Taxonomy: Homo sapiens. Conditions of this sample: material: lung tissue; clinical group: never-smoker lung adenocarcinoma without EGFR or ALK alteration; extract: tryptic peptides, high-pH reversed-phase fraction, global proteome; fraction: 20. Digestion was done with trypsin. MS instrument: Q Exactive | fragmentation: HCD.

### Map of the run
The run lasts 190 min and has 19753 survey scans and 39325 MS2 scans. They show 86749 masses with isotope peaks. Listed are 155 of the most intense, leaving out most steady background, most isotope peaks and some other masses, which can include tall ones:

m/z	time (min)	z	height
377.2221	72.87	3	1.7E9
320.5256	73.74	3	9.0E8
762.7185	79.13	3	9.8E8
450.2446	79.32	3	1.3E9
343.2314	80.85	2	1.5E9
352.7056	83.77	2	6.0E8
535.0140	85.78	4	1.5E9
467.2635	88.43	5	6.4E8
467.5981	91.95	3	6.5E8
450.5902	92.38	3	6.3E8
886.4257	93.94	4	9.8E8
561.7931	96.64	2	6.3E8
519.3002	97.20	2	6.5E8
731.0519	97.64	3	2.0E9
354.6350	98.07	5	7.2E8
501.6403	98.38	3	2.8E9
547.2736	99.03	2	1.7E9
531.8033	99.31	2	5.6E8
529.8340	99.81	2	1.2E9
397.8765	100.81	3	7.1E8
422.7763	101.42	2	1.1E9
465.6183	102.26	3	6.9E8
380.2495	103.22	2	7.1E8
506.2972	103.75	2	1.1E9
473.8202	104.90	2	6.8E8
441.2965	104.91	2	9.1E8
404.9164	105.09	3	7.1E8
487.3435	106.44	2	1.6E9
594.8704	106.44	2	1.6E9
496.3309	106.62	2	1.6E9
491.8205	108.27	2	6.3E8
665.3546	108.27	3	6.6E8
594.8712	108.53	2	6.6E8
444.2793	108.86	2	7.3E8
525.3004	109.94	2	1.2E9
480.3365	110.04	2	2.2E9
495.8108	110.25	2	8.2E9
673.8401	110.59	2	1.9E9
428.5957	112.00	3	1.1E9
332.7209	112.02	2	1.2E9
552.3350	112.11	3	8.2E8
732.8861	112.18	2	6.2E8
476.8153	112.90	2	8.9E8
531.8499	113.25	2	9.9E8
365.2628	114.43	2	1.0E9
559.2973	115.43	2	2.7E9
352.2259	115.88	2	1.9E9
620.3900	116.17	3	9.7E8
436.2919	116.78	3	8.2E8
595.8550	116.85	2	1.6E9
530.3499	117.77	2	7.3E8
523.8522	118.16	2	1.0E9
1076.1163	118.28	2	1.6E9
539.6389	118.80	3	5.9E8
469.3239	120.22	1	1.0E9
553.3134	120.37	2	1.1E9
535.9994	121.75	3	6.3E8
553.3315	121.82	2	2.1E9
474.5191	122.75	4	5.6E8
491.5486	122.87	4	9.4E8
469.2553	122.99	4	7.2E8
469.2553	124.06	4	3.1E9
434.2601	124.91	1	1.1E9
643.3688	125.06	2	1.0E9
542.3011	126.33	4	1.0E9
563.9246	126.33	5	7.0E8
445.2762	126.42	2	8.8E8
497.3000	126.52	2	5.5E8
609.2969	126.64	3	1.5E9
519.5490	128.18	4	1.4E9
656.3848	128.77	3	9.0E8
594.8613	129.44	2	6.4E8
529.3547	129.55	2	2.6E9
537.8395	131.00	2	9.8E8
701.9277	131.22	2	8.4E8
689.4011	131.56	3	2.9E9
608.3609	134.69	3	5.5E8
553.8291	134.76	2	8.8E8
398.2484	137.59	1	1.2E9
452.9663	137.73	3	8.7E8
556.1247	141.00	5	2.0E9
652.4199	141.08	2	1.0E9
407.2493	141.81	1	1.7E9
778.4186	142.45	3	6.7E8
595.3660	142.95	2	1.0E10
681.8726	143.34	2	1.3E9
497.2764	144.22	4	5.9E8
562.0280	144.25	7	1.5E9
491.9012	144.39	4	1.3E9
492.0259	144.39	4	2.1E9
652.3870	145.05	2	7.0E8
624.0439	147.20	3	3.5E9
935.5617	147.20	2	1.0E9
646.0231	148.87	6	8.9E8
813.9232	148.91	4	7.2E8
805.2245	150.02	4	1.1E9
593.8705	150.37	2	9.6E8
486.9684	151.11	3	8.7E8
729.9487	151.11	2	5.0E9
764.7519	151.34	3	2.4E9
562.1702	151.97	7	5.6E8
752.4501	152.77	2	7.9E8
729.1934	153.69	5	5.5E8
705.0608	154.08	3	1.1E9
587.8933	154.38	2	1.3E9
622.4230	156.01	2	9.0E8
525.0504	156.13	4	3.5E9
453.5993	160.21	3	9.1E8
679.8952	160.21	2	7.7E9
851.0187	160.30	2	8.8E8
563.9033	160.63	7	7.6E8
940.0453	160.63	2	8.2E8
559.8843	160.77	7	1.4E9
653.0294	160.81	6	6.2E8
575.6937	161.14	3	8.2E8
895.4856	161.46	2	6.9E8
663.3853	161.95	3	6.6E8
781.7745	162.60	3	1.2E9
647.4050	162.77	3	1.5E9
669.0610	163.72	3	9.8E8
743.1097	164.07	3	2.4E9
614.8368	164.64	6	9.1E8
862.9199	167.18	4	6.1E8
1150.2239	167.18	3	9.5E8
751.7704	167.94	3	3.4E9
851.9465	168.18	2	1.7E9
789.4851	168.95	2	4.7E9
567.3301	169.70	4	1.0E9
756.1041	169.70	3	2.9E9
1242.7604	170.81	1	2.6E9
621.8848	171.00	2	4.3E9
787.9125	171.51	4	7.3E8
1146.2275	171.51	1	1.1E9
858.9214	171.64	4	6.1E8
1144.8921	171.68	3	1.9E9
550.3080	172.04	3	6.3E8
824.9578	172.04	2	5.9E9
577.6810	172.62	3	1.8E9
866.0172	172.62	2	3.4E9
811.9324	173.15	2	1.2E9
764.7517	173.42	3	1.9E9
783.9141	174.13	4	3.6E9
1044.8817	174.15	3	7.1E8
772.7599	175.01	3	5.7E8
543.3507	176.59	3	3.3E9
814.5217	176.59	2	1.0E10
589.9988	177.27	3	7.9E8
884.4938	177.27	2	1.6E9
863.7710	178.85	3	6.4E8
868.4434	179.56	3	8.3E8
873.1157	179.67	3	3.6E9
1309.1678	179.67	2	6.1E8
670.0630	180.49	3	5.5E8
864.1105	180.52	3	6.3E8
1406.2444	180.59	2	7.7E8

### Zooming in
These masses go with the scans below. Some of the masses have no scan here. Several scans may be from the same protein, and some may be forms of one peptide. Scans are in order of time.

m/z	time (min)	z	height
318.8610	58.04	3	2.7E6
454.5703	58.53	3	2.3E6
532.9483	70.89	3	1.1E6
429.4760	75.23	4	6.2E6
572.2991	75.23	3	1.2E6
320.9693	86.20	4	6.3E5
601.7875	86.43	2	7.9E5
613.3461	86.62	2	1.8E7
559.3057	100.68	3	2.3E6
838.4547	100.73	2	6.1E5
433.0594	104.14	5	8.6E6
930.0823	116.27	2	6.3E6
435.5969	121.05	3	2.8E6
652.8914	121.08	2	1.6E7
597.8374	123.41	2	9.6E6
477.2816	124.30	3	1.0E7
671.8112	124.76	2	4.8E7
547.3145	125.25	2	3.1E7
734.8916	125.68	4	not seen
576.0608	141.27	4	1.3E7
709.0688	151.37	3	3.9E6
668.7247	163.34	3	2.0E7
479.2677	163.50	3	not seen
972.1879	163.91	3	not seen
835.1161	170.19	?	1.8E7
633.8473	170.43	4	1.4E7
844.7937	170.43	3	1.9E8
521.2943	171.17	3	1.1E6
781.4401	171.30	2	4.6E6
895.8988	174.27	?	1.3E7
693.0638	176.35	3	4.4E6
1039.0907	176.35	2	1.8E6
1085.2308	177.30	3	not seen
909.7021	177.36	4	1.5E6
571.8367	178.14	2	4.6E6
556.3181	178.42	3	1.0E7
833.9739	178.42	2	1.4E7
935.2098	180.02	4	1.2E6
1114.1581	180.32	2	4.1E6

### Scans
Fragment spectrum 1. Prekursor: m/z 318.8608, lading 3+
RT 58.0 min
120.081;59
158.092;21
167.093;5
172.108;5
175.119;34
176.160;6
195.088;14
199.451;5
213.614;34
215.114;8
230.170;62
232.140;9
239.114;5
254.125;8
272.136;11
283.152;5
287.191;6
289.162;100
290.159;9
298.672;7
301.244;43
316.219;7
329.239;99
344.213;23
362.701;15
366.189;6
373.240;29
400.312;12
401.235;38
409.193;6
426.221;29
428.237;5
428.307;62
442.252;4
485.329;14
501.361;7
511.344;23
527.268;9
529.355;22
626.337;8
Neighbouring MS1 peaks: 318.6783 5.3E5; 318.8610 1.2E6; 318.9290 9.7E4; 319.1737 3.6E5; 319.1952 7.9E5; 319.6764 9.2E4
Explained peaks: 175.119 [y1] | 232.140 [y2] | 289.162 [y3] | 426.221 [y4] | 213.614 [y4 2+] | 527.268 [y5] | 626.337 [y6] | 329.239 [b1] | 428.307 [b2] | 529.355 [b3] | 158.092 [y1-NH3] | 215.114 [y2-NH3] | 272.136 [y3-NH3] | 409.193 [y4-NH3] | 511.344 [b3-H2O] | 301.244 [a1] | 400.312 [a2] | 501.361 [a3] | 167.093 [internal HG-CO] | 195.088 [internal HG] | 239.114 [internal TH] | 230.170 [cleaved tag]
Top candidate: [+229.1629]-VVTHGGR
Estimated probability: 99%
Protein: Trifunctional purine biosynthetic protein adenosine-3 (GART, P22102)

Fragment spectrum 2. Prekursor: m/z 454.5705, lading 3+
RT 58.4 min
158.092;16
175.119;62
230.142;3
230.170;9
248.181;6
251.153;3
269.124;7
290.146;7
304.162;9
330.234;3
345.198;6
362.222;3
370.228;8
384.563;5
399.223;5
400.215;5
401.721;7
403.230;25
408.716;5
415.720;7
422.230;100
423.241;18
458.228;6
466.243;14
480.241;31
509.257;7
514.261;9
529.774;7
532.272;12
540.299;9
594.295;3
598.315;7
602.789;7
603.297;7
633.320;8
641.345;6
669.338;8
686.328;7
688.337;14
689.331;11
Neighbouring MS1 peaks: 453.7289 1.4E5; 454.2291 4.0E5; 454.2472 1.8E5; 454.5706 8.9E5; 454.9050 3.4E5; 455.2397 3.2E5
Explained peaks: 175.119 [y1] | 304.162 [y2] | 403.230 [y3] | 532.272 [y4] | 633.320 [y5] | 509.257 [y8 2+] | 345.198 [b1] | 251.153 [b2 2+] | 415.720 [b5 2+] | 480.241 [b6 2+] | 529.774 [b7 2+] | 594.295 [b8 2+] | 158.092 [y1-NH3] | 514.261 [y4-H2O] | 598.315 [b3-NH3] | 230.170 [cleaved tag]
Top candidate: [+229.1629]-DRNNTEVER
Estimated probability: 99%
Protein: E3 ubiquitin-protein ligase RNF213 (RNF213, Q63HN8)

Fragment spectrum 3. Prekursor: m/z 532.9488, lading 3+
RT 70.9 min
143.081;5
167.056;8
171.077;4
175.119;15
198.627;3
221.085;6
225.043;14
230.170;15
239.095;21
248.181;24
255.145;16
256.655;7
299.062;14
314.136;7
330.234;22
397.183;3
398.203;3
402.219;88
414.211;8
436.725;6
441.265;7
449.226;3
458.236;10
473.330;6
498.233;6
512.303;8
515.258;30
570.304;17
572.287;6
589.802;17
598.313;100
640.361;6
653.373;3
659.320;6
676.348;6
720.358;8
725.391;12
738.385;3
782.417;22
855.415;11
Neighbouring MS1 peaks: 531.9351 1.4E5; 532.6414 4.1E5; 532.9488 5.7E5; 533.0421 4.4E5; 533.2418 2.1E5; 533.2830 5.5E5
Explained peaks: 175.119 [y1] | 458.236 [y4] | 725.391 [y7] | 782.417 [y8] | 598.313 [y12 2+] | 402.219 [b2] | 572.287 [b4] | 659.320 [b5] | 436.725 [b7 2+] | 570.304 [b10 2+] | 498.233 [y5-NH3] | 589.802 [y12-NH3 2+] | 855.415 [b7-NH3] | 143.081 [internal P[+15.9949]G-CO] | 171.077 [internal P[+15.9949]G] | 414.211 [internal P[+15.9949]GSR] | 230.170 [cleaved tag]
Top candidate: [+229.1629]-GDP[+15.9949]GSRGPIGP[+15.9949]P[+15.9949]GR
Estimated probability: 75%
Protein: Collagen alpha-2(V) chain (COL5A2, P05997), if the peptide is right

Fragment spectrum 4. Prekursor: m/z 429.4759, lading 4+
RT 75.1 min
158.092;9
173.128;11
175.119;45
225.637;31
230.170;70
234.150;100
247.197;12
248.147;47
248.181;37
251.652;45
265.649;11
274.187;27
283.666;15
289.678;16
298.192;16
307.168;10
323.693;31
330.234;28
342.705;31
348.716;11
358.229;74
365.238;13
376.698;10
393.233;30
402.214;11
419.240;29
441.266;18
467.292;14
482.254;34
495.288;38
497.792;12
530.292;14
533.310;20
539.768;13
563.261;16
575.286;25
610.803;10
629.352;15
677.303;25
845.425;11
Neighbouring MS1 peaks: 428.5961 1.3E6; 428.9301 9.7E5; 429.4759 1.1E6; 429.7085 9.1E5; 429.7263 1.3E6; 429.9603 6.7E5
Explained peaks: 175.119 [y1] | 419.240 [y3] | 323.693 [y5 2+] | 482.254 [y8 2+] | 539.768 [y9 2+] | 575.286 [y10 2+] | 610.803 [y11 2+] | 358.229 [b1] | 495.288 [b2] | 248.147 [b2 2+] | 283.666 [b3 2+] | 376.698 [b5 2+] | 158.092 [y1-NH3] | 402.214 [y3-NH3] | 629.352 [y5-NH3] | 845.425 [y7-NH3] | 330.234 [a1] | 467.292 [a2] | 230.170 [cleaved tag]
Top candidate: [+229.1629]-QHAADTSEARPFR
Estimated probability: 99%
Protein: SPATS2-like protein (SPATS2L, Q9NUQ6)

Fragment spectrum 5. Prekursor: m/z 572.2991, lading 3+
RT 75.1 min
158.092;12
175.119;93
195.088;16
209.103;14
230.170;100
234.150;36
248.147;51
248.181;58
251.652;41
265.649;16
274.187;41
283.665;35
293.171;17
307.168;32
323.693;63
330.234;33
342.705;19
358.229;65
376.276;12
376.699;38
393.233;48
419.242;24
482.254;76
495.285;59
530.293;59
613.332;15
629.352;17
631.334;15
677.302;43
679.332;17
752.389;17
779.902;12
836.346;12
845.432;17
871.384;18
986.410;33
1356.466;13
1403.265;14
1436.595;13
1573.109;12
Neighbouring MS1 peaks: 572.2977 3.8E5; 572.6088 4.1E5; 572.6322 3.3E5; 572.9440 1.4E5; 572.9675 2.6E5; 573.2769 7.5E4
Same neutral mass as scan 4, at another charge and at about the same time. Recurring here: scan 4's b2, b2 2+, b3 2+, b5 2+, y1, y3, y5 2+ and y8 2+.
Explained peaks: 175.119 [y1] | 419.242 [y3] | 323.693 [y5 2+] | 482.254 [y8 2+] | 679.332 [y12 2+] | 358.229 [b1] | 495.285 [b2] | 248.147 [b2 2+] | 283.665 [b3 2+] | 752.389 [b5] | 376.699 [b5 2+] | 158.092 [y1-NH3] | 629.352 [y5-NH3] | 845.432 [y7-NH3] | 330.234 [a1] | 209.103 [internal HA] | 230.170 [cleaved tag]
Top candidate: [+229.1629]-QHAADTSEARPFR
Estimated probability: 99%
Protein: SPATS2-like protein (SPATS2L, Q9NUQ6)

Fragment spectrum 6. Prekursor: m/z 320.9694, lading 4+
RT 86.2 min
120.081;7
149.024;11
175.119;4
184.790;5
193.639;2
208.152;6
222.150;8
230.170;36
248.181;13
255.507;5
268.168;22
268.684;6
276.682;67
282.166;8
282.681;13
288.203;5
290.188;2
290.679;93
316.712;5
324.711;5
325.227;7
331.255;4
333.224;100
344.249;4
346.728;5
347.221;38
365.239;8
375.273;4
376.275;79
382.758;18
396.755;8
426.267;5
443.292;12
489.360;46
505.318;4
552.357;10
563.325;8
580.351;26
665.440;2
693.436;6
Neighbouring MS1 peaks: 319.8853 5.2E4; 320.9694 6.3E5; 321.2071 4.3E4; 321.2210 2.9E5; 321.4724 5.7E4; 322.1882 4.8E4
Explained peaks: 376.275 [y1] | 489.360 [y2] | 193.639 [b1 2+] | 443.292 [b2] | 222.150 [b2 2+] | 580.351 [b3] | 290.679 [b3 2+] | 693.436 [b4] | 347.221 [b4 2+] | 396.755 [b5 2+] | 426.267 [b2-NH3] | 563.325 [b3-NH3] | 282.166 [b3-NH3 2+] | 552.357 [a3] | 665.440 [a4] | 316.712 [precursor-NH3 4+] | 230.170 [cleaved tag]
Top candidate: [+229.1629]-RGHLVIK[+229.1629]
Estimated probability: 90%
Lower-ranked matches: [+229.1629]-RGHLVLK[+229.1629], 5%
These differ only by I and L, which have the same mass.
Protein: Protein TANC1 (TANC1, Q9C0D5) (or a close relative)

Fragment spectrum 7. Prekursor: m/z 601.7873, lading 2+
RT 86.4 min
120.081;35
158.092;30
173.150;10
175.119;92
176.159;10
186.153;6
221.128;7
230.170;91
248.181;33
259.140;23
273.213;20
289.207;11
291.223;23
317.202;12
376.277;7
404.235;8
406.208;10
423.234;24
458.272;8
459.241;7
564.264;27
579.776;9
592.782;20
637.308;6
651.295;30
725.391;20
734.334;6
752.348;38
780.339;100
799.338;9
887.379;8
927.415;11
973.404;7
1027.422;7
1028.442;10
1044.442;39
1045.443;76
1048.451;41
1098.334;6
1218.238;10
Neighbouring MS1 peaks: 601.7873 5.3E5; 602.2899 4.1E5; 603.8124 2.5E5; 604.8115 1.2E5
Explained peaks: 175.119 [y1] | 423.234 [y3] | 799.338 [y6] | 317.202 [b1] | 404.235 [b2] | 564.264 [b3] | 651.295 [b4] | 780.339 [b5] | 927.415 [b6] | 158.092 [y1-NH3] | 259.140 [y2-NH3] | 406.208 [y3-NH3] | 289.207 [a1] | 752.348 [a5] | 592.782 [precursor-H2O 2+] | 120.081 [immonium F] | 230.170 [cleaved tag]
Top candidate: [+229.1629]-SSC[+57.0215]SEFTR
Estimated probability: 99%
Protein: Dedicator of cytokinesis protein 6 (DOCK6, Q96HP0)

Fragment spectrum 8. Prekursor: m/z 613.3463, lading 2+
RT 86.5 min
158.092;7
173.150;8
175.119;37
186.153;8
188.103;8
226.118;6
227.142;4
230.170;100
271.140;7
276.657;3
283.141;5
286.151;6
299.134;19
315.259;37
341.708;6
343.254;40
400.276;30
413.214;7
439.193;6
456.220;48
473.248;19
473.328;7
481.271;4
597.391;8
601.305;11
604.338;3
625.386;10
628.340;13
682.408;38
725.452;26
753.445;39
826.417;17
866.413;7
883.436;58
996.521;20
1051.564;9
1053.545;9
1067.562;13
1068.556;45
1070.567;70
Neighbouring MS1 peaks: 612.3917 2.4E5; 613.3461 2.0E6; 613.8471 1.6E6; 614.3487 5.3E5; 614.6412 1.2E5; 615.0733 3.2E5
Explained peaks: 175.119 [y1] | 473.248 [y4] | 601.305 [y6] | 826.417 [y8] | 883.436 [y9] | 343.254 [b1] | 400.276 [b2] | 625.386 [b4] | 682.408 [b5] | 753.445 [b6] | 1051.564 [b9] | 158.092 [y1-NH3] | 286.151 [y2-NH3] | 456.220 [y4-NH3] | 866.413 [y9-NH3] | 315.259 [a1] | 597.391 [a4] | 725.452 [a6] | 604.338 [precursor-H2O 2+] | 226.118 [internal PQ] | 283.141 [internal GPQ] | 299.134 [internal P[+15.9949]GQ] | 230.170 [cleaved tag]
Top candidate: [+229.1629]-LGPQGAP[+15.9949]GQR
Estimated probability: 75%
Protein: Collagen alpha-2(V) chain (COL5A2, P05997), if the peptide is right

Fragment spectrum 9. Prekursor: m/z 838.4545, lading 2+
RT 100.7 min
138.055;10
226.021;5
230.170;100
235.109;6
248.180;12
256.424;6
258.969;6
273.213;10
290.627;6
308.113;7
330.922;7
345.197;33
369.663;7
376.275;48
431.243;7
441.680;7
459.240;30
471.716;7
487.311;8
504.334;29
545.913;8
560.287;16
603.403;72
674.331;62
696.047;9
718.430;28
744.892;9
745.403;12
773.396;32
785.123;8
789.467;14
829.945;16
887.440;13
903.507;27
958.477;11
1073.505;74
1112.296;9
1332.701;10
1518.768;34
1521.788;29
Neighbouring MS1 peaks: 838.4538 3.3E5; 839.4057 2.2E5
Explained peaks: 376.275 [y1] | 504.334 [y2] | 603.403 [y3] | 718.430 [y4] | 789.467 [y5] | 903.507 [y6] | 345.197 [b1] | 459.240 [b2] | 560.287 [b3] | 674.331 [b4] | 773.396 [b5] | 887.440 [b6] | 958.477 [b7] | 1073.505 [b8] | 487.311 [y2-NH3] | 431.243 [a2] | 745.403 [a5] | 829.945 [precursor-NH3 2+] | 230.170 [cleaved tag]
Top candidate: [+229.1629]-DNTNVNADVQK[+229.1629]
Estimated probability: 99%
Protein: E3 ubiquitin-protein ligase MIB1 (MIB1, Q86YT6)

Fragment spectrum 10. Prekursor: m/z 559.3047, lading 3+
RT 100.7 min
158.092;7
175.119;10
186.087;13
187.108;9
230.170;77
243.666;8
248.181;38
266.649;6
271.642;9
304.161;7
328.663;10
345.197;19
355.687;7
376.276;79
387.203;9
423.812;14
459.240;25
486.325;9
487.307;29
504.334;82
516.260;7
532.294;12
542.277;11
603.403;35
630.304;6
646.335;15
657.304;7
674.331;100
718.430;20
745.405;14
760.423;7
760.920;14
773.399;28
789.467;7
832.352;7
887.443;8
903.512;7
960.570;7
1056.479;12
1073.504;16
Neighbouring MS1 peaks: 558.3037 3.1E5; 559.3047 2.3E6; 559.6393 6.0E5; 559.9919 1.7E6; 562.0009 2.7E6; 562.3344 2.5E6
The same neutral mass as scan 9, in a different charge state and at about the same time. Recurring here: that scan's b6, b8, y1, y2, y3, y4, y5 and y6.
Explained peaks: 376.276 [y1] | 504.334 [y2] | 603.403 [y3] | 718.430 [y4] | 789.467 [y5] | 903.512 [y6] | 345.197 [b1] | 459.240 [b2] | 674.331 [b4] | 773.399 [b5] | 887.443 [b6] | 1073.504 [b8] | 486.325 [y2-H2O] | 487.307 [y2-NH3] | 542.277 [b3-H2O] | 657.304 [b4-NH3] | 1056.479 [b8-NH3] | 532.294 [a3] | 646.335 [a4] | 745.405 [a5] | 158.092 [internal NA-CO] | 186.087 [internal NA] | 230.170 [cleaved tag]
Top candidate: [+229.1629]-DNTNVNADVQK[+229.1629]
Estimated probability: 99%
Protein: E3 ubiquitin-protein ligase MIB1 (MIB1, Q86YT6)

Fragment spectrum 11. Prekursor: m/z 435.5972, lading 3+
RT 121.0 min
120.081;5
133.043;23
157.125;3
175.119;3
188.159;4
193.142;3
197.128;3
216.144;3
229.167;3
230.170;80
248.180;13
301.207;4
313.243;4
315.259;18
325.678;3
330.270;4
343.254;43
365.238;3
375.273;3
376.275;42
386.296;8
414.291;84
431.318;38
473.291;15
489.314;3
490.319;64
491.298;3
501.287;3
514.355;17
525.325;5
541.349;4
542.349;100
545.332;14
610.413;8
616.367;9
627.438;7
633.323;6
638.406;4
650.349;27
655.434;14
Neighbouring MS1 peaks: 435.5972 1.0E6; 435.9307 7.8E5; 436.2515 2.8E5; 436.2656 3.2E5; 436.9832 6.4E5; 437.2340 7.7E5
Explained peaks: 376.275 [y1] | 490.319 [y2] | 650.349 [y3] | 325.678 [y3 2+] | 343.254 [b1] | 414.291 [b2] | 542.349 [b3] | 655.434 [b4] | 473.291 [y2-NH3] | 633.323 [y3-NH3] | 525.325 [b3-NH3] | 638.406 [b4-NH3] | 315.259 [a1] | 386.296 [a2] | 514.355 [a3] | 627.438 [a4] | 133.043 [immonium C(cam)] | 230.170 [cleaved tag]
Top candidate: [+229.1629]-IAQLC[+57.0215]NK[+229.1629]
Estimated probability: 99%
Protein: Trifunctional purine biosynthetic protein adenosine-3 (GART, P22102)

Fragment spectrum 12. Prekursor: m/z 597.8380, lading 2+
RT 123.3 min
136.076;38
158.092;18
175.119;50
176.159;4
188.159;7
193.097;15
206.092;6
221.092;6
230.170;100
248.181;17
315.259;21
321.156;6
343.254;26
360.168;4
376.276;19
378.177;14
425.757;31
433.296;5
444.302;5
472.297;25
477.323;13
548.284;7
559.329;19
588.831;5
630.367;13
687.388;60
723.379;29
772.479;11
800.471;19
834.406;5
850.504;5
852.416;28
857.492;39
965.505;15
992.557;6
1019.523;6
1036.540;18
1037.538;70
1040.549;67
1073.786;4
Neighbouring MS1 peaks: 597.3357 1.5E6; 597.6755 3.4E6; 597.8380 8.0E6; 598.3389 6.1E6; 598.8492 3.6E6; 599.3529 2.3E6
Explained peaks: 175.119 [y1] | 723.379 [y7] | 852.416 [y8] | 343.254 [b1] | 472.297 [b2] | 559.329 [b3] | 630.367 [b4] | 687.388 [b5] | 800.471 [b6] | 857.492 [b7] | 158.092 [y1-NH3] | 321.156 [y2-NH3] | 378.177 [y3-NH3] | 548.284 [y5-NH3] | 834.406 [y8-H2O] | 315.259 [a1] | 444.302 [a2] | 772.479 [a6] | 588.831 [precursor-H2O 2+] | 193.097 [internal GY-CO] | 221.092 [internal GY] | 136.076 [immonium Y] | 230.170 [cleaved tag]
Top candidate: [+229.1629]-LESAGLGYR
Estimated probability: 99%
Protein: E3 ubiquitin-protein ligase RNF213 (RNF213, Q63HN8)

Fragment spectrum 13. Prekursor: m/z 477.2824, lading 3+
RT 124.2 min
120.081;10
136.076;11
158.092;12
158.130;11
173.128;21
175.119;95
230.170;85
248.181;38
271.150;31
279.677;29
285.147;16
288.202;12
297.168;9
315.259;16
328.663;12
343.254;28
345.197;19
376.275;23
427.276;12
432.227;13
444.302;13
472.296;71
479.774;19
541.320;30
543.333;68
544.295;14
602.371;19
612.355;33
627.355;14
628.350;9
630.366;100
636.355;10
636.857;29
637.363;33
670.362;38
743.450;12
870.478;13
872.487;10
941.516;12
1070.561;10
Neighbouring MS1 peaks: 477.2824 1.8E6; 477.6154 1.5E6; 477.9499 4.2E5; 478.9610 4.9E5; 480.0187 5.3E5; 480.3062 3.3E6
Explained peaks: 175.119 [y1] | 444.302 [y3] | 279.677 [y4 2+] | 479.774 [y8 2+] | 544.295 [y9 2+] | 343.254 [b1] | 472.296 [b2] | 543.333 [b3] | 630.366 [b4] | 743.450 [b5] | 872.487 [b6] | 158.092 [y1-NH3] | 427.276 [y3-NH3] | 541.320 [y4-NH3] | 670.362 [y5-NH3] | 870.478 [y7-NH3] | 941.516 [y8-NH3] | 1070.561 [y9-NH3] | 612.355 [b4-H2O] | 315.259 [a1] | 602.371 [a4] | 230.170 [cleaved tag]
Top candidate: [+229.1629]-LEASIENLRR
Estimated probability: 99%
Protein: Ras GTPase-activating-like protein IQGAP2 (IQGAP2, Q13576)

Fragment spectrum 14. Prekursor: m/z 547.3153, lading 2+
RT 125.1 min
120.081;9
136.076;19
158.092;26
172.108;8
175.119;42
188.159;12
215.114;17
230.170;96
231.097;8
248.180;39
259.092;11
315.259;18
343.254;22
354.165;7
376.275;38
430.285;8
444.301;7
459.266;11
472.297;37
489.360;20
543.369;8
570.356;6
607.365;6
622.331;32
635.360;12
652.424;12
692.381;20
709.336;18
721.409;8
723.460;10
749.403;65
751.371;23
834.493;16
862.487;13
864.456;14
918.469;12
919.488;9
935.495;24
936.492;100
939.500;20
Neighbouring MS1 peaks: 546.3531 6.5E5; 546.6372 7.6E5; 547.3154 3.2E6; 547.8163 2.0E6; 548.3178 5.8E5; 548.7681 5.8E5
Explained peaks: 175.119 [y1] | 459.266 [y5] | 622.331 [y6] | 751.371 [y7] | 343.254 [b1] | 472.297 [b2] | 635.360 [b3] | 692.381 [b4] | 749.403 [b5] | 862.487 [b6] | 158.092 [y1-NH3] | 215.114 [y2-NH3] | 315.259 [a1] | 444.301 [a2] | 607.365 [a3] | 721.409 [a5] | 834.493 [a6] | 136.076 [immonium Y] | 230.170 [cleaved tag]
Top candidate: [+229.1629]-LEYGGLGR
Estimated probability: 99%
Protein: Carboxymethylenebutenolidase homolog (CMBL, Q96DG6)

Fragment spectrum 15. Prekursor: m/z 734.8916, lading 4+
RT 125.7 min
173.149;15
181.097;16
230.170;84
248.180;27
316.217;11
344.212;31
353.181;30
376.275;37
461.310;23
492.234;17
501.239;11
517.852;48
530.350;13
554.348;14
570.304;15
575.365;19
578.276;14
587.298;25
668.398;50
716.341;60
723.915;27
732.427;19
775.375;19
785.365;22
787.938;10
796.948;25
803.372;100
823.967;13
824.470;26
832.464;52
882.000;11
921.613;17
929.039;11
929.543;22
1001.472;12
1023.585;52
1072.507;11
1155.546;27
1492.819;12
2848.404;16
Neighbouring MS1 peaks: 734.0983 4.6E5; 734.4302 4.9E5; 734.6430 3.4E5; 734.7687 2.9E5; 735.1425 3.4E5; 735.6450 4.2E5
Explained peaks: 376.275 [y1] | 921.613 [y4] | 461.310 [y4 2+] | 517.852 [y5 2+] | 575.365 [y6 2+] | 668.398 [y8 2+] | 732.427 [y9 2+] | 796.948 [y10 2+] | 832.464 [y11 2+] | 882.000 [y12 2+] | 344.212 [b1] | 587.298 [b3] | 716.341 [b4] | 803.372 [b5] | 1001.472 [b7] | 1072.507 [b8] | 723.915 [y9-NH3 2+] | 787.938 [y10-H2O 2+] | 785.365 [b5-H2O] | 1155.546 [b9-H2O] | 316.217 [a1] | 775.375 [a5] | 230.170 [cleaved tag]
Top candidate: [+229.1629]-NNEESPTATVAEQGEDITSK[+229.1629]K[+229.1629] at M+1
Estimated probability: 99%
Protein: Peptidyl-prolyl cis-trans isomerase FKBP5 (FKBP5, Q13451)

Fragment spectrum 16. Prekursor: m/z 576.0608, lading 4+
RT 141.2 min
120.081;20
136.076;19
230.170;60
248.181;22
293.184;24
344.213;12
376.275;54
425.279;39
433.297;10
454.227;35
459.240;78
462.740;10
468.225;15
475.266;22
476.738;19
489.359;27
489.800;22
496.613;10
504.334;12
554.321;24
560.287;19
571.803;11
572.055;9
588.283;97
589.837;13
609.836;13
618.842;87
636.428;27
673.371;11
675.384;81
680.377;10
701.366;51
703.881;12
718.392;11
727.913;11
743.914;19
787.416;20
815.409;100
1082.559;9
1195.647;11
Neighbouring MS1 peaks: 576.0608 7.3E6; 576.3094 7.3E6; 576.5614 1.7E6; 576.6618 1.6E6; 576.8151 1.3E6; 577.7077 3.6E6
Explained peaks: 376.275 [y1] | 489.359 [y2] | 636.428 [y3] | 425.279 [y5 2+] | 489.800 [y6 2+] | 554.321 [y7 2+] | 618.842 [y8 2+] | 675.384 [y9 2+] | 743.914 [y10 2+] | 344.213 [b1] | 459.240 [b2] | 588.283 [b3] | 701.366 [b4] | 815.409 [b5] | 476.738 [b6 2+] | 609.836 [y8-H2O 2+] | 468.225 [b6-NH3 2+] | 560.287 [a3] | 673.371 [a4] | 787.416 [a5] | 571.803 [precursor-NH3 4+] | 120.081 [immonium F] | 230.170 [cleaved tag] | 572.055 [precursor-NH3 4+ iso1]
Top candidate: [+229.1629]-NDELNHLEEEGRFLK[+229.1629]
Estimated probability: 99%
Protein: E3 ubiquitin-protein ligase RNF213 (RNF213, Q63HN8)

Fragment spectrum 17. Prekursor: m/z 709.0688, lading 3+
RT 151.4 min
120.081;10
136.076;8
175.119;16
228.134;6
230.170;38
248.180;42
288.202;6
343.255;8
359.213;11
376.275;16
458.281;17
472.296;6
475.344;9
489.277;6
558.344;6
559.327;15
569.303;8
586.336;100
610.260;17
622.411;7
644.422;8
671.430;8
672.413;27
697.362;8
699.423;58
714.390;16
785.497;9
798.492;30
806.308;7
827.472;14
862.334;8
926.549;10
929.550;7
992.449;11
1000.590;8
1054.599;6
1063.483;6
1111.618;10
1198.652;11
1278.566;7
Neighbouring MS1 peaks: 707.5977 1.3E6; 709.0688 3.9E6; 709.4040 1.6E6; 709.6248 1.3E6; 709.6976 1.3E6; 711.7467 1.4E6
Explained peaks: no ion series assigned
Top candidate: no peptide assigned

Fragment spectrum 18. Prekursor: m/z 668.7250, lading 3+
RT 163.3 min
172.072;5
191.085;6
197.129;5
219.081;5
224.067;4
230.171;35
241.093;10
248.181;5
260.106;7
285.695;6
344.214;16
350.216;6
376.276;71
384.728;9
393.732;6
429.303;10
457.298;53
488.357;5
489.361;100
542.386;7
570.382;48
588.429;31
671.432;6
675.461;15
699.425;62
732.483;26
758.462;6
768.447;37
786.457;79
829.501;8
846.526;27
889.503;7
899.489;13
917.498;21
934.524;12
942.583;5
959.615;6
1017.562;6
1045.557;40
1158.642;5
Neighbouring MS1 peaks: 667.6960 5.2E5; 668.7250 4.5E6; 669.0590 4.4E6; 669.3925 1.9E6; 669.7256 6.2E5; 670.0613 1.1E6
Explained peaks: 376.276 [y1] | 489.361 [y2] | 588.429 [y3] | 675.461 [y4] | 732.483 [y5] | 846.526 [y6] | 959.615 [y7] | 344.214 [b1] | 457.298 [b2] | 570.382 [b3] | 699.425 [b4] | 786.457 [b5] | 917.498 [b6] | 1045.557 [b7] | 1158.642 [b8] | 829.501 [y6-NH3] | 942.583 [y7-NH3] | 768.447 [b5-H2O] | 899.489 [b6-H2O] | 429.303 [a2] | 542.386 [a3] | 671.432 [a4] | 758.462 [a5] | 889.503 [a6] | 1017.562 [a7] | 172.072 [internal NG] | 191.085 [internal SM-CO] | 219.081 [internal SM] | 260.106 [internal MQ] | 230.171 [cleaved tag]
Top candidate: [+229.1629]-NLIESMQINGSVLK[+229.1629]
Estimated probability: 99%
Protein: Trifunctional purine biosynthetic protein adenosine-3 (GART, P22102)

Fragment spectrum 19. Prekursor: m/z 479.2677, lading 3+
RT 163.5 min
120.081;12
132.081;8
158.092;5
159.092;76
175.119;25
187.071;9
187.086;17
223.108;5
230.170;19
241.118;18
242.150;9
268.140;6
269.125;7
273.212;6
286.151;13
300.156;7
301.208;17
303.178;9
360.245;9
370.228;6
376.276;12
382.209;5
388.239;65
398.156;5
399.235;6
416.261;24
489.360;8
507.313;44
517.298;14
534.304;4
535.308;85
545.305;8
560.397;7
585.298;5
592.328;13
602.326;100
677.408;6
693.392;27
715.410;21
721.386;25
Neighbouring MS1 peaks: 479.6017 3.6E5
Explained peaks: 175.119 [y1] | 303.178 [y2] | 416.261 [y3] | 545.305 [y4] | 602.326 [y5] | 715.410 [y6] | 301.208 [b1] | 388.239 [b2] | 535.308 [b3] | 721.386 [b4] | 158.092 [y1-NH3] | 286.151 [y2-NH3] | 399.235 [y3-NH3] | 585.298 [y5-NH3] | 370.228 [b2-H2O] | 517.298 [b3-H2O] | 273.212 [a1] | 360.245 [a2] | 507.313 [a3] | 693.392 [a4] | 187.071 [internal GE] | 242.150 [internal LQ] | 300.156 [internal LGE] | 120.081 [immonium F] | 159.092 [immonium W] | 230.170 [cleaved tag]
Top candidate: [+229.1629]-ASFWLGELQR
Estimated probability: 99%
Protein: Transportin-3 (TNPO3, Q9Y5L0)

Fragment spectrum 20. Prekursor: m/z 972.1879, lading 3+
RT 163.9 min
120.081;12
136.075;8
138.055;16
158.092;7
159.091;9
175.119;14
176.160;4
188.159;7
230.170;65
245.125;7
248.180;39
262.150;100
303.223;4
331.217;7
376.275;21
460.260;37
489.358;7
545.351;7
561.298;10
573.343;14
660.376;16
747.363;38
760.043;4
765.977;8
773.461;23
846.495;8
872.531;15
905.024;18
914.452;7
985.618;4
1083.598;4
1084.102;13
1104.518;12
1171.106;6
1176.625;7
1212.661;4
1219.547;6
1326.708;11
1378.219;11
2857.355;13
Explained peaks: 175.119 [y1] | 262.150 [y2] | 561.298 [y5] | 747.363 [y7] | 1104.518 [y10] | 1219.547 [y11] | 331.217 [b1] | 460.260 [b2] | 573.343 [b3] | 660.376 [b4] | 773.461 [b5] | 872.531 [b6] | 985.618 [b7] | 765.977 [b10 2+] | 905.024 [b12 2+] | 1083.598 [b15 2+] | 1176.625 [b17 2+] | 158.092 [y1-NH3] | 245.125 [y2-NH3] | 303.223 [a1] | 545.351 [a3] | 136.075 [immonium Y] | 230.170 [cleaved tag] | 1084.102 [b15 2+ iso1]
Top candidate: [+229.1629]-TEISLVLTSK[+229.1629]YDIEDGEAIDSR at M+2
Estimated probability: 99%
Protein: Ras GTPase-activating-like protein IQGAP2 (IQGAP2, Q13576)

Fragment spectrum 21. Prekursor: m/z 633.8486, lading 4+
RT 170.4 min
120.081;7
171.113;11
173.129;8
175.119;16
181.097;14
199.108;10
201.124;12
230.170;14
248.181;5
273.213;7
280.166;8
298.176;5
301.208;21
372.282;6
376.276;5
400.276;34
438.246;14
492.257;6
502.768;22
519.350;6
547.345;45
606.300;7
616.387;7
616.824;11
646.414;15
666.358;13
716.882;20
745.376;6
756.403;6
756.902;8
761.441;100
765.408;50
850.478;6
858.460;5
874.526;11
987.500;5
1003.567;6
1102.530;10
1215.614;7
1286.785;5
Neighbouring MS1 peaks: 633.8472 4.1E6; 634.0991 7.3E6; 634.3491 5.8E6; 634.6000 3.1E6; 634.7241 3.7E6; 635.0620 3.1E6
Explained peaks: 175.119 [y1] | 492.257 [y4] | 606.300 [y5] | 438.246 [y7 2+] | 502.768 [y8 2+] | 616.824 [y10 2+] | 666.358 [y11 2+] | 716.882 [y12 2+] | 765.408 [y13 2+] | 301.208 [b1] | 400.276 [b2] | 547.345 [b3] | 646.414 [b4] | 761.441 [b5] | 874.526 [b6] | 1003.567 [b7] | 745.376 [y6-NH3] | 858.460 [y7-NH3] | 987.500 [y8-NH3] | 1102.530 [y9-NH3] | 1215.614 [y10-NH3] | 756.403 [y13-H2O 2+] | 756.902 [y13-NH3 2+] | 273.213 [a1] | 372.282 [a2] | 519.350 [a3] | 171.113 [internal PT-CO] | 173.129 [internal TV-CO] | 181.097 [internal PT-H2O] | 199.108 [internal PT] | 201.124 [internal TV] | 280.166 [internal PTV-H2O] | 298.176 [internal PTV] | 120.081 [immonium F] | 230.170 [cleaved tag]
Top candidate: [+229.1629]-AVFVDLEPTVIDEIRNGPYR
Estimated probability: 99%
Protein: Tubulin alpha-4A chain (TUBA4A, P68366)

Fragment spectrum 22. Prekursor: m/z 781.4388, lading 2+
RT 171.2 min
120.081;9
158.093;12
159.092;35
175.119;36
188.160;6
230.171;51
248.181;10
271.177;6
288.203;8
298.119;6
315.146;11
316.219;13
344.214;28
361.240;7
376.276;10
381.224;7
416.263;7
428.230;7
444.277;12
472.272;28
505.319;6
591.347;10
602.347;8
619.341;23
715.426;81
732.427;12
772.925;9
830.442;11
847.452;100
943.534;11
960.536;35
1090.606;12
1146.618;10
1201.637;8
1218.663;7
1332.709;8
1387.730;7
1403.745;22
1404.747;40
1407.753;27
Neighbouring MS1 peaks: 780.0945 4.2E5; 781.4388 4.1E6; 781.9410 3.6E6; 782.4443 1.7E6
Explained peaks: 175.119 [y1] | 288.203 [y2] | 416.263 [y3] | 602.347 [y4] | 715.426 [y5] | 943.534 [y7] | 1090.606 [y8] | 1218.663 [y9] | 344.214 [b1] | 472.272 [b2] | 619.341 [b3] | 732.427 [b4] | 847.452 [b5] | 960.536 [b6] | 1146.618 [b7] | 158.093 [y1-NH3] | 271.177 [y2-NH3] | 1201.637 [y9-NH3] | 316.219 [a1] | 444.277 [a2] | 591.347 [a3] | 772.925 [precursor-NH3 2+] | 315.146 [internal WQ] | 428.230 [internal IWQ] | 120.081 [immonium F] | 159.092 [immonium W] | 230.171 [cleaved tag]
Top candidate: [+229.1629]-NQFLDIWQLR
Estimated probability: 99%
Protein: E3 ubiquitin-protein ligase RNF213 (RNF213, Q63HN8)

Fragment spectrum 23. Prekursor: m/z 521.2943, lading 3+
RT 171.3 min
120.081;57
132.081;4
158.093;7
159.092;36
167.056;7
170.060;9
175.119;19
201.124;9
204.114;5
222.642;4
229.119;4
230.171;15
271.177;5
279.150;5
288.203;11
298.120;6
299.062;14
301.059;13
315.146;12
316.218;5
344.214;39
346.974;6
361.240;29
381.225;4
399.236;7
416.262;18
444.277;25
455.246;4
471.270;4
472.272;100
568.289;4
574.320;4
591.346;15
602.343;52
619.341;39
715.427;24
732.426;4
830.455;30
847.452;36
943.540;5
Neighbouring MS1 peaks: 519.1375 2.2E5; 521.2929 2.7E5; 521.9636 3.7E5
Same neutral mass as scan 22, in a different charge state and at about the same time. Recurring here: that scan's b4, b5, y1, y2, y3, y4, y5 and y7.
Explained peaks: 175.119 [y1] | 288.203 [y2] | 416.262 [y3] | 602.343 [y4] | 715.427 [y5] | 830.455 [y6] | 943.540 [y7] | 344.214 [b1] | 472.272 [b2] | 619.341 [b3] | 732.426 [b4] | 847.452 [b5] | 158.093 [y1-NH3] | 271.177 [y2-NH3] | 399.236 [y3-NH3] | 455.246 [b2-NH3] | 316.218 [a1] | 444.277 [a2] | 591.346 [a3] | 201.124 [internal LD-CO] | 229.119 [internal LD] | 315.146 [internal WQ] | 120.081 [immonium F] | 159.092 [immonium W] | 230.171 [cleaved tag]
Top candidate: [+229.1629]-NQFLDIWQLR
Estimated probability: 99%
Protein: E3 ubiquitin-protein ligase RNF213 (RNF213, Q63HN8)

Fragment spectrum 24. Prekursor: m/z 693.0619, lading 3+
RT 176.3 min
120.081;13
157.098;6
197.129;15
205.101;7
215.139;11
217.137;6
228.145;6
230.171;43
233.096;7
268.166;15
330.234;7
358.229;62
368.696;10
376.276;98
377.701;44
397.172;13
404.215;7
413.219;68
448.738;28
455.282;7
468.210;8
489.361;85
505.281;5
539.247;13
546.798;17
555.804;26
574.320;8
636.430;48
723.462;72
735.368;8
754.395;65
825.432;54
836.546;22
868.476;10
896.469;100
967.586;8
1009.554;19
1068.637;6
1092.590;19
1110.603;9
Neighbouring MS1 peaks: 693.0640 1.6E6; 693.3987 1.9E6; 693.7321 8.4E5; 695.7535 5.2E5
Explained peaks: 376.276 [y1] | 489.361 [y2] | 636.430 [y3] | 723.462 [y4] | 836.546 [y5] | 967.586 [y6] | 1068.637 [y7] | 358.229 [b1] | 455.282 [b2] | 754.395 [b5] | 825.432 [b6] | 896.469 [b7] | 1009.554 [b8] | 1110.603 [b9] | 1092.590 [b9-H2O] | 330.234 [a1] | 868.476 [a7] | 197.129 [internal LT-H2O] | 205.101 [internal TM-CO] | 215.139 [internal LT] | 233.096 [internal TM] | 397.172 [internal PPSD] | 468.210 [internal PPSDA] | 539.247 [internal PPSDAA] | 120.081 [immonium F] | 230.171 [cleaved tag]
Top candidate: [+229.1629]-QPPSDAALTMLSFIK[+229.1629]
Estimated probability: 99%
Protein: E3 ubiquitin-protein ligase RNF213 (RNF213, Q63HN8)

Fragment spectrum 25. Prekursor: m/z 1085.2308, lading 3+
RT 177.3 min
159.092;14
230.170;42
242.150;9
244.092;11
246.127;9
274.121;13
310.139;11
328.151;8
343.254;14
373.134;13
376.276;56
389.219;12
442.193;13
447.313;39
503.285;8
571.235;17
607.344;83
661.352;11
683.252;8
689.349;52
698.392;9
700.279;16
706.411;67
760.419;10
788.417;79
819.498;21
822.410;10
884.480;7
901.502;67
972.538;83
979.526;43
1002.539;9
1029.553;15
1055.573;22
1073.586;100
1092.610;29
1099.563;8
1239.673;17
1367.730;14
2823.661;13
Explained peaks: 376.276 [y1] | 447.313 [y2] | 607.344 [y3] | 706.411 [y4] | 819.498 [y5] | 979.526 [y6] | 1092.610 [y7] | 1239.673 [y8] | 1367.730 [y9] | 343.254 [b1] | 503.285 [b2] | 689.349 [b4] | 788.417 [b5] | 901.502 [b6] | 972.538 [b7] | 1073.586 [b8] | 1055.573 [b8-H2O] | 661.352 [a4] | 760.419 [a5] | 242.150 [internal IQ] | 244.092 [internal EN] | 246.127 [internal LC[+57.0215]-CO] | 274.121 [internal LC[+57.0215]] | 310.139 [internal PTE-H2O] | 328.151 [internal PTE] | 373.134 [internal ENE] | 389.219 [internal IQF] | 442.193 [internal PTEN] | 571.235 [internal PTENE] | 700.279 [internal PTENEE] | 230.170 [cleaved tag]
Top candidate: [+229.1629]-LC[+57.0215]GEVLATPTENEEIQFLC[+57.0215]IVC[+57.0215]AK[+229.1629] at M+1
Estimated probability: 99%
Protein: FHF complex subunit HOOK interacting protein 2A (FHIP2A, Q5W0V3)

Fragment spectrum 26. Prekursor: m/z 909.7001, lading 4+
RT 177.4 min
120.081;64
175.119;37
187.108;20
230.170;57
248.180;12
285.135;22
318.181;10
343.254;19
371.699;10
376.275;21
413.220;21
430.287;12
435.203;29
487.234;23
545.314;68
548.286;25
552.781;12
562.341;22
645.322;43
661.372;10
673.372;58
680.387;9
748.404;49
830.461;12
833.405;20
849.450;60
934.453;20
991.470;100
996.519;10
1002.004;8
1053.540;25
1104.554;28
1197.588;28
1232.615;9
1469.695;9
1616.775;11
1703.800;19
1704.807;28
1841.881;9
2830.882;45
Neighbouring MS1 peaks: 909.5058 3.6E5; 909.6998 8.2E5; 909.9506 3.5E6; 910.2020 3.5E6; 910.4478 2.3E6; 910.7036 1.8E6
Explained peaks: 175.119 [y1] | 435.203 [y3] | 548.286 [y4] | 661.372 [y5] | 748.404 [y6] | 849.450 [y7] | 996.519 [y8] | 1053.540 [y9] | 1197.588 [y11] | 1469.695 [y15] | 1616.775 [y16] | 1703.800 [y17] | 343.254 [b1] | 430.287 [b2] | 545.314 [b3] | 673.372 [b4] | 833.405 [b5] | 934.453 [b6] | 991.470 [b7] | 1104.554 [b8] | 1232.615 [b9] | 1002.004 [b16-NH3 2+] | 285.135 [internal FH] | 318.181 [internal GFL] | 120.081 [immonium F] | 230.170 [cleaved tag] | 1704.807 [y17 iso1]
Top candidate: [+229.1629]-LSDQC[+57.0215]TGLQGFLVFHSFGGGTGSGFTSLLMER
Estimated probability: 99%
Protein: Tubulin alpha-4A chain (TUBA4A, P68366)

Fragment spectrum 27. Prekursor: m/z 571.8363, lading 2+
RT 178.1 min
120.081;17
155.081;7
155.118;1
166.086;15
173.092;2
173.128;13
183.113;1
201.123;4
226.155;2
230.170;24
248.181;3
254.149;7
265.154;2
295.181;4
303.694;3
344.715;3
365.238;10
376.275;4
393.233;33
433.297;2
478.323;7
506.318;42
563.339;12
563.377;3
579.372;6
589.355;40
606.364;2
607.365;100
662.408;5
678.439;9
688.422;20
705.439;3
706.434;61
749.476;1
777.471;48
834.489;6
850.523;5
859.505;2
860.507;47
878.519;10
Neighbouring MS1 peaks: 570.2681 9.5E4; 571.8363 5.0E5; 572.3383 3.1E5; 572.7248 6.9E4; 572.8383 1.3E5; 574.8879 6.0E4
Explained peaks: 166.086 [y1] | 265.154 [y2] | 393.233 [b1] | 506.318 [b2] | 607.365 [b3] | 706.434 [b4] | 777.471 [b5] | 878.519 [b6] | 589.355 [b3-H2O] | 688.422 [b4-H2O] | 860.507 [b6-H2O] | 365.238 [a1] | 478.323 [a2] | 579.372 [a3] | 678.439 [a4] | 749.476 [a5] | 850.523 [a6] | 155.081 [internal AT-H2O] | 173.092 [internal AT] | 173.128 [internal TV-CO] | 183.113 [internal TV-H2O] | 201.123 [internal TV] | 120.081 [immonium F] | 230.170 [cleaved tag]
Top candidate: [+229.1629]-YLTVATVF
Estimated probability: 99%
Protein: Tubulin beta-3 chain (TUBB3, Q13509) (or a close relative)

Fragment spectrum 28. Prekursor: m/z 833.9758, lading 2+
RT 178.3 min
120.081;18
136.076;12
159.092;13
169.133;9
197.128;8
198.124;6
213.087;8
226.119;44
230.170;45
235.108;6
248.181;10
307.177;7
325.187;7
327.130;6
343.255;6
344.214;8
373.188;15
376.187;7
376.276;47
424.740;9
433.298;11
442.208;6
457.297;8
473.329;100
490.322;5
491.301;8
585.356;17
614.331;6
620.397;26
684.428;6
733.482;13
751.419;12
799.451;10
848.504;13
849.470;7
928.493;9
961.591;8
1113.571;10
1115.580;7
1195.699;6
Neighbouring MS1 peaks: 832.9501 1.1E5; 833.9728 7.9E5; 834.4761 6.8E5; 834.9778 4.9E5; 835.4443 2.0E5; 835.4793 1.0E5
Explained peaks: 376.276 [y1] | 473.329 [y2] | 620.397 [y3] | 733.482 [y4] | 848.504 [y5] | 961.591 [y6] | 1195.699 [y8] | 197.128 [b2] | 325.187 [b3] | 307.177 [b3-H2O] | 169.133 [a2] | 198.124 [internal PQ-CO] | 226.119 [internal PQ] | 235.108 [internal FS] | 373.188 [internal PQF] | 376.187 [internal FLD] | 120.081 [immonium F] | 230.170 [cleaved tag]
Top candidate: VPQFSFLDIFPK[+229.1629]
Estimated probability: 99%
Protein: E3 ubiquitin-protein ligase RNF213 (RNF213, Q63HN8)

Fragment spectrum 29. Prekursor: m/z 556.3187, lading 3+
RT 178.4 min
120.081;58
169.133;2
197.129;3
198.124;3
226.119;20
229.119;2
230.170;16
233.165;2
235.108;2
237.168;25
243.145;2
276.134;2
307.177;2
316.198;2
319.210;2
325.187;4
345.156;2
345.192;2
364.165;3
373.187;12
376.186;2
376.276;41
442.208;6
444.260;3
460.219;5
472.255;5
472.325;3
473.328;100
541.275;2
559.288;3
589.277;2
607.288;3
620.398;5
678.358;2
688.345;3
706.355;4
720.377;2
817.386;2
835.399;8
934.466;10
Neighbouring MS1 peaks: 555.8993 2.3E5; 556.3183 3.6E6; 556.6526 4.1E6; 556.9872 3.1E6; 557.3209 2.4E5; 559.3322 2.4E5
The same neutral mass as scan 28, at another charge and at about the same time. Recurring here: that scan's b2, b3, y1, y2 and y3.
Explained peaks: 376.276 [y1] | 473.328 [y2] | 237.168 [y2 2+] | 620.398 [y3] | 197.129 [b2] | 325.187 [b3] | 472.255 [b4] | 559.288 [b5] | 706.355 [b6] | 934.466 [b8] | 307.177 [b3-H2O] | 541.275 [b5-H2O] | 688.345 [b6-H2O] | 169.133 [a2] | 444.260 [a4] | 678.358 [a6] | 198.124 [internal PQ-CO] | 226.119 [internal PQ] | 229.119 [internal LD] | 235.108 [internal FS] | 276.134 [internal QF] | 373.187 [internal PQF] | 376.186 [internal FLD] | 460.219 [internal PQFS] | 607.288 [internal PQFSF] | 120.081 [immonium F] | 230.170 [cleaved tag]
Top candidate: VPQFSFLDIFPK[+229.1629]
Estimated probability: 99%
Protein: E3 ubiquitin-protein ligase RNF213 (RNF213, Q63HN8)

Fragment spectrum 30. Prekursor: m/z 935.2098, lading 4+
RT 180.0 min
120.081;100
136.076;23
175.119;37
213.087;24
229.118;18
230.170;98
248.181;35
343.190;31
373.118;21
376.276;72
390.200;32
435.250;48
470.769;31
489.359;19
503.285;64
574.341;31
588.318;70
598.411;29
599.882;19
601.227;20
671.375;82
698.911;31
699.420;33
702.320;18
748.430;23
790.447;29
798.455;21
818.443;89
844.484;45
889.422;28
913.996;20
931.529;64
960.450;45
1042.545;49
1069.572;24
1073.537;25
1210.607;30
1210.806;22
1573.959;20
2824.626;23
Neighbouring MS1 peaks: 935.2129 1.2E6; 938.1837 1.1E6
Explained peaks: 175.119 [y1] | 889.422 [y9] | 960.450 [y10] | 1073.537 [y11] | 1210.607 [y12] | 390.200 [b1] | 503.285 [b2] | 671.375 [b4] | 818.443 [b5] | 931.529 [b6] | 790.447 [a5] | 373.118 [internal PDC[+57.0215]] | 601.227 [internal PDC[+57.0215]LD] | 120.081 [immonium F] | 230.170 [cleaved tag]
Top candidate: [+229.1629]-C[+57.0215]LPAFLPDC[+57.0215]LDLETLGHC[+57.0215]LAHLAGMGGSPVER at M+2
Estimated probability: 90%
Protein: E3 ubiquitin-protein ligase RNF213 (RNF213, Q63HN8)

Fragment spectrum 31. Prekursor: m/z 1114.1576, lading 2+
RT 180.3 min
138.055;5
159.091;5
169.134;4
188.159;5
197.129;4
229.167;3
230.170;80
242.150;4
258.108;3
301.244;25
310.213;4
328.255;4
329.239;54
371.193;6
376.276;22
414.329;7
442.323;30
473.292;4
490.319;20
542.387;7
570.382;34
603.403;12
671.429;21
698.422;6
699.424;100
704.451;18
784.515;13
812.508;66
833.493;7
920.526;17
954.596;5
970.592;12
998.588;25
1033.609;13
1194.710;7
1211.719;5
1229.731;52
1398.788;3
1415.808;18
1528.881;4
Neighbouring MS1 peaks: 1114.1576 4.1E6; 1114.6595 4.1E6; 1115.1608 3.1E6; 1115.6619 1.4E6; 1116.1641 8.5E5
Explained peaks: 376.276 [y1] | 490.319 [y2] | 603.403 [y3] | 704.451 [y4] | 833.493 [y5] | 920.526 [y6] | 1033.609 [y7] | 1229.731 [y9] | 1415.808 [y10] | 1528.881 [y11] | 329.239 [b1] | 442.323 [b2] | 570.382 [b3] | 699.424 [b4] | 812.508 [b5] | 998.588 [b6] | 1194.710 [b8] | 473.292 [y2-NH3] | 1211.719 [y9-H2O] | 1398.788 [y10-NH3] | 301.244 [a1] | 414.329 [a2] | 542.387 [a3] | 671.429 [a4] | 784.515 [a5] | 970.592 [a6] | 169.134 [internal PV-CO] | 197.129 [internal PV] | 242.150 [internal IQ] | 258.108 [internal QE] | 310.213 [internal PVL] | 371.193 [internal IQE] | 159.091 [immonium W] | 230.170 [cleaved tag]
Top candidate: [+229.1629]-VIQEIWPVLSETLNK[+229.1629]
Estimated probability: 99%
Protein: Transportin-3 (TNPO3, Q9Y5L0)

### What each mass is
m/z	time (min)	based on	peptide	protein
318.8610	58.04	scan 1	[+229.1629]-VVTHGGR	GART
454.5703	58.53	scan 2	[+229.1629]-DRNNTEVER	RNF213
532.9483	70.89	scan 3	[+229.1629]-GDP[+15.9949]GSRGPIGP[+15.9949]P[+15.9949]GR (uncertain)	COL5A2, if the peptide is right
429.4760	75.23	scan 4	[+229.1629]-QHAADTSEARPFR	SPATS2L
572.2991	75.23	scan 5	[+229.1629]-QHAADTSEARPFR	SPATS2L
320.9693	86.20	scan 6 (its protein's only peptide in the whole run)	[+229.1629]-RGHLVIK[+229.1629]	TANC1 (or a close relative) (rests on one peptide)
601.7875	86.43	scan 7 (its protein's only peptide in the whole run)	[+229.1629]-SSC[+57.0215]SEFTR	DOCK6 (rests on one peptide)
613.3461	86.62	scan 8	[+229.1629]-LGPQGAP[+15.9949]GQR (uncertain)	COL5A2, if the peptide is right
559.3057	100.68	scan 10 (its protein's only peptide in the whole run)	[+229.1629]-DNTNVNADVQK[+229.1629]	MIB1 (rests on one peptide)
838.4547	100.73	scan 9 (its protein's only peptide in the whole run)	[+229.1629]-DNTNVNADVQK[+229.1629]	MIB1 (rests on one peptide)
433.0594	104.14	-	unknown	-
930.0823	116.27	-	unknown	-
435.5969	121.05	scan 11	[+229.1629]-IAQLC[+57.0215]NK[+229.1629]	GART
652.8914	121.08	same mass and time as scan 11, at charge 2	[+229.1629]-IAQLC[+57.0215]NK[+229.1629]	GART
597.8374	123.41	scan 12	[+229.1629]-LESAGLGYR	RNF213
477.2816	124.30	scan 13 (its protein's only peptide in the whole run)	[+229.1629]-LEASIENLRR	IQGAP2 (rests on one peptide)
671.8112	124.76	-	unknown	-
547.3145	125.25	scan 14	[+229.1629]-LEYGGLGR	CMBL
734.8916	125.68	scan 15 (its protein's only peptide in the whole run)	[+229.1629]-NNEESPTATVAEQGEDITSK[+229.1629]K[+229.1629] at M+1	FKBP5 (rests on one peptide)
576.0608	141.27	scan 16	[+229.1629]-NDELNHLEEEGRFLK[+229.1629]	RNF213
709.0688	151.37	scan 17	unknown	-
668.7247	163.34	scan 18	[+229.1629]-NLIESMQINGSVLK[+229.1629]	GART
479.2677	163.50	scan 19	[+229.1629]-ASFWLGELQR	TNPO3
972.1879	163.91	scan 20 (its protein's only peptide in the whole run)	[+229.1629]-TEISLVLTSK[+229.1629]YDIEDGEAIDSR at M+2	IQGAP2 (rests on one peptide)
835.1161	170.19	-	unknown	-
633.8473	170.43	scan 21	[+229.1629]-AVFVDLEPTVIDEIRNGPYR	TUBA4A
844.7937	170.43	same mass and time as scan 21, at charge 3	[+229.1629]-AVFVDLEPTVIDEIRNGPYR	TUBA4A
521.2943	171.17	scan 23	[+229.1629]-NQFLDIWQLR	RNF213
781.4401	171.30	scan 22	[+229.1629]-NQFLDIWQLR	RNF213
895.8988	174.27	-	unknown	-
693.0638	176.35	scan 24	[+229.1629]-QPPSDAALTMLSFIK[+229.1629]	RNF213
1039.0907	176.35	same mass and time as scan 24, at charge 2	[+229.1629]-QPPSDAALTMLSFIK[+229.1629]	RNF213
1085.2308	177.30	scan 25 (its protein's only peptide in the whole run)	[+229.1629]-LC[+57.0215]GEVLATPTENEEIQFLC[+57.0215]IVC[+57.0215]AK[+229.1629] at M+1	FHIP2A (rests on one peptide)
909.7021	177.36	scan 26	[+229.1629]-LSDQC[+57.0215]TGLQGFLVFHSFGGGTGSGFTSLLMER	TUBA4A
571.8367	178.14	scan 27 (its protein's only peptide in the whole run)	[+229.1629]-YLTVATVF	TUBB3 (or a close relative) (rests on one peptide)
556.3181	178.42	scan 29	VPQFSFLDIFPK[+229.1629]	RNF213
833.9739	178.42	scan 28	VPQFSFLDIFPK[+229.1629]	RNF213
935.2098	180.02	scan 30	[+229.1629]-C[+57.0215]LPAFLPDC[+57.0215]LDLETLGHC[+57.0215]LAHLAGMGGSPVER at M+2	RNF213
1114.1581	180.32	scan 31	[+229.1629]-VIQEIWPVLSETLNK[+229.1629]	TNPO3

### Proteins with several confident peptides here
- Scans 1, 11 and 18: 3 peptides of Trifunctional purine biosynthetic protein adenosine-3 (GART, P22102). These scans cover residues 379-385, 502-508 and 780-793 of its 1010 residues.
- Scans 2, 12, 16, 22, 23, 24, 28, 29 and 30: 7 peptides of E3 ubiquitin-protein ligase RNF213 (RNF213, Q63HN8). These scans cover residues 1114-1123, 1600-1608, 1719-1733, 1788-1819, 2118-2129, 2538-2546 and 4192-4206 of its 5207 residues.
- Scans 13 and 20: 2 peptides of Ras GTPase-activating-like protein IQGAP2 (IQGAP2, Q13576). These scans cover residues 1044-1053 and 1276-1297 of its 1575 residues.
- Scans 19 and 31: 2 peptides of Transportin-3 (TNPO3, Q9Y5L0). These scans cover residues 30-39 and 637-651 of its 923 residues.
- Scans 21 and 26: 2 peptides of Tubulin alpha-4A chain (TUBA4A, P68366). These scans cover residues 65-84 and 125-156 of its 448 residues.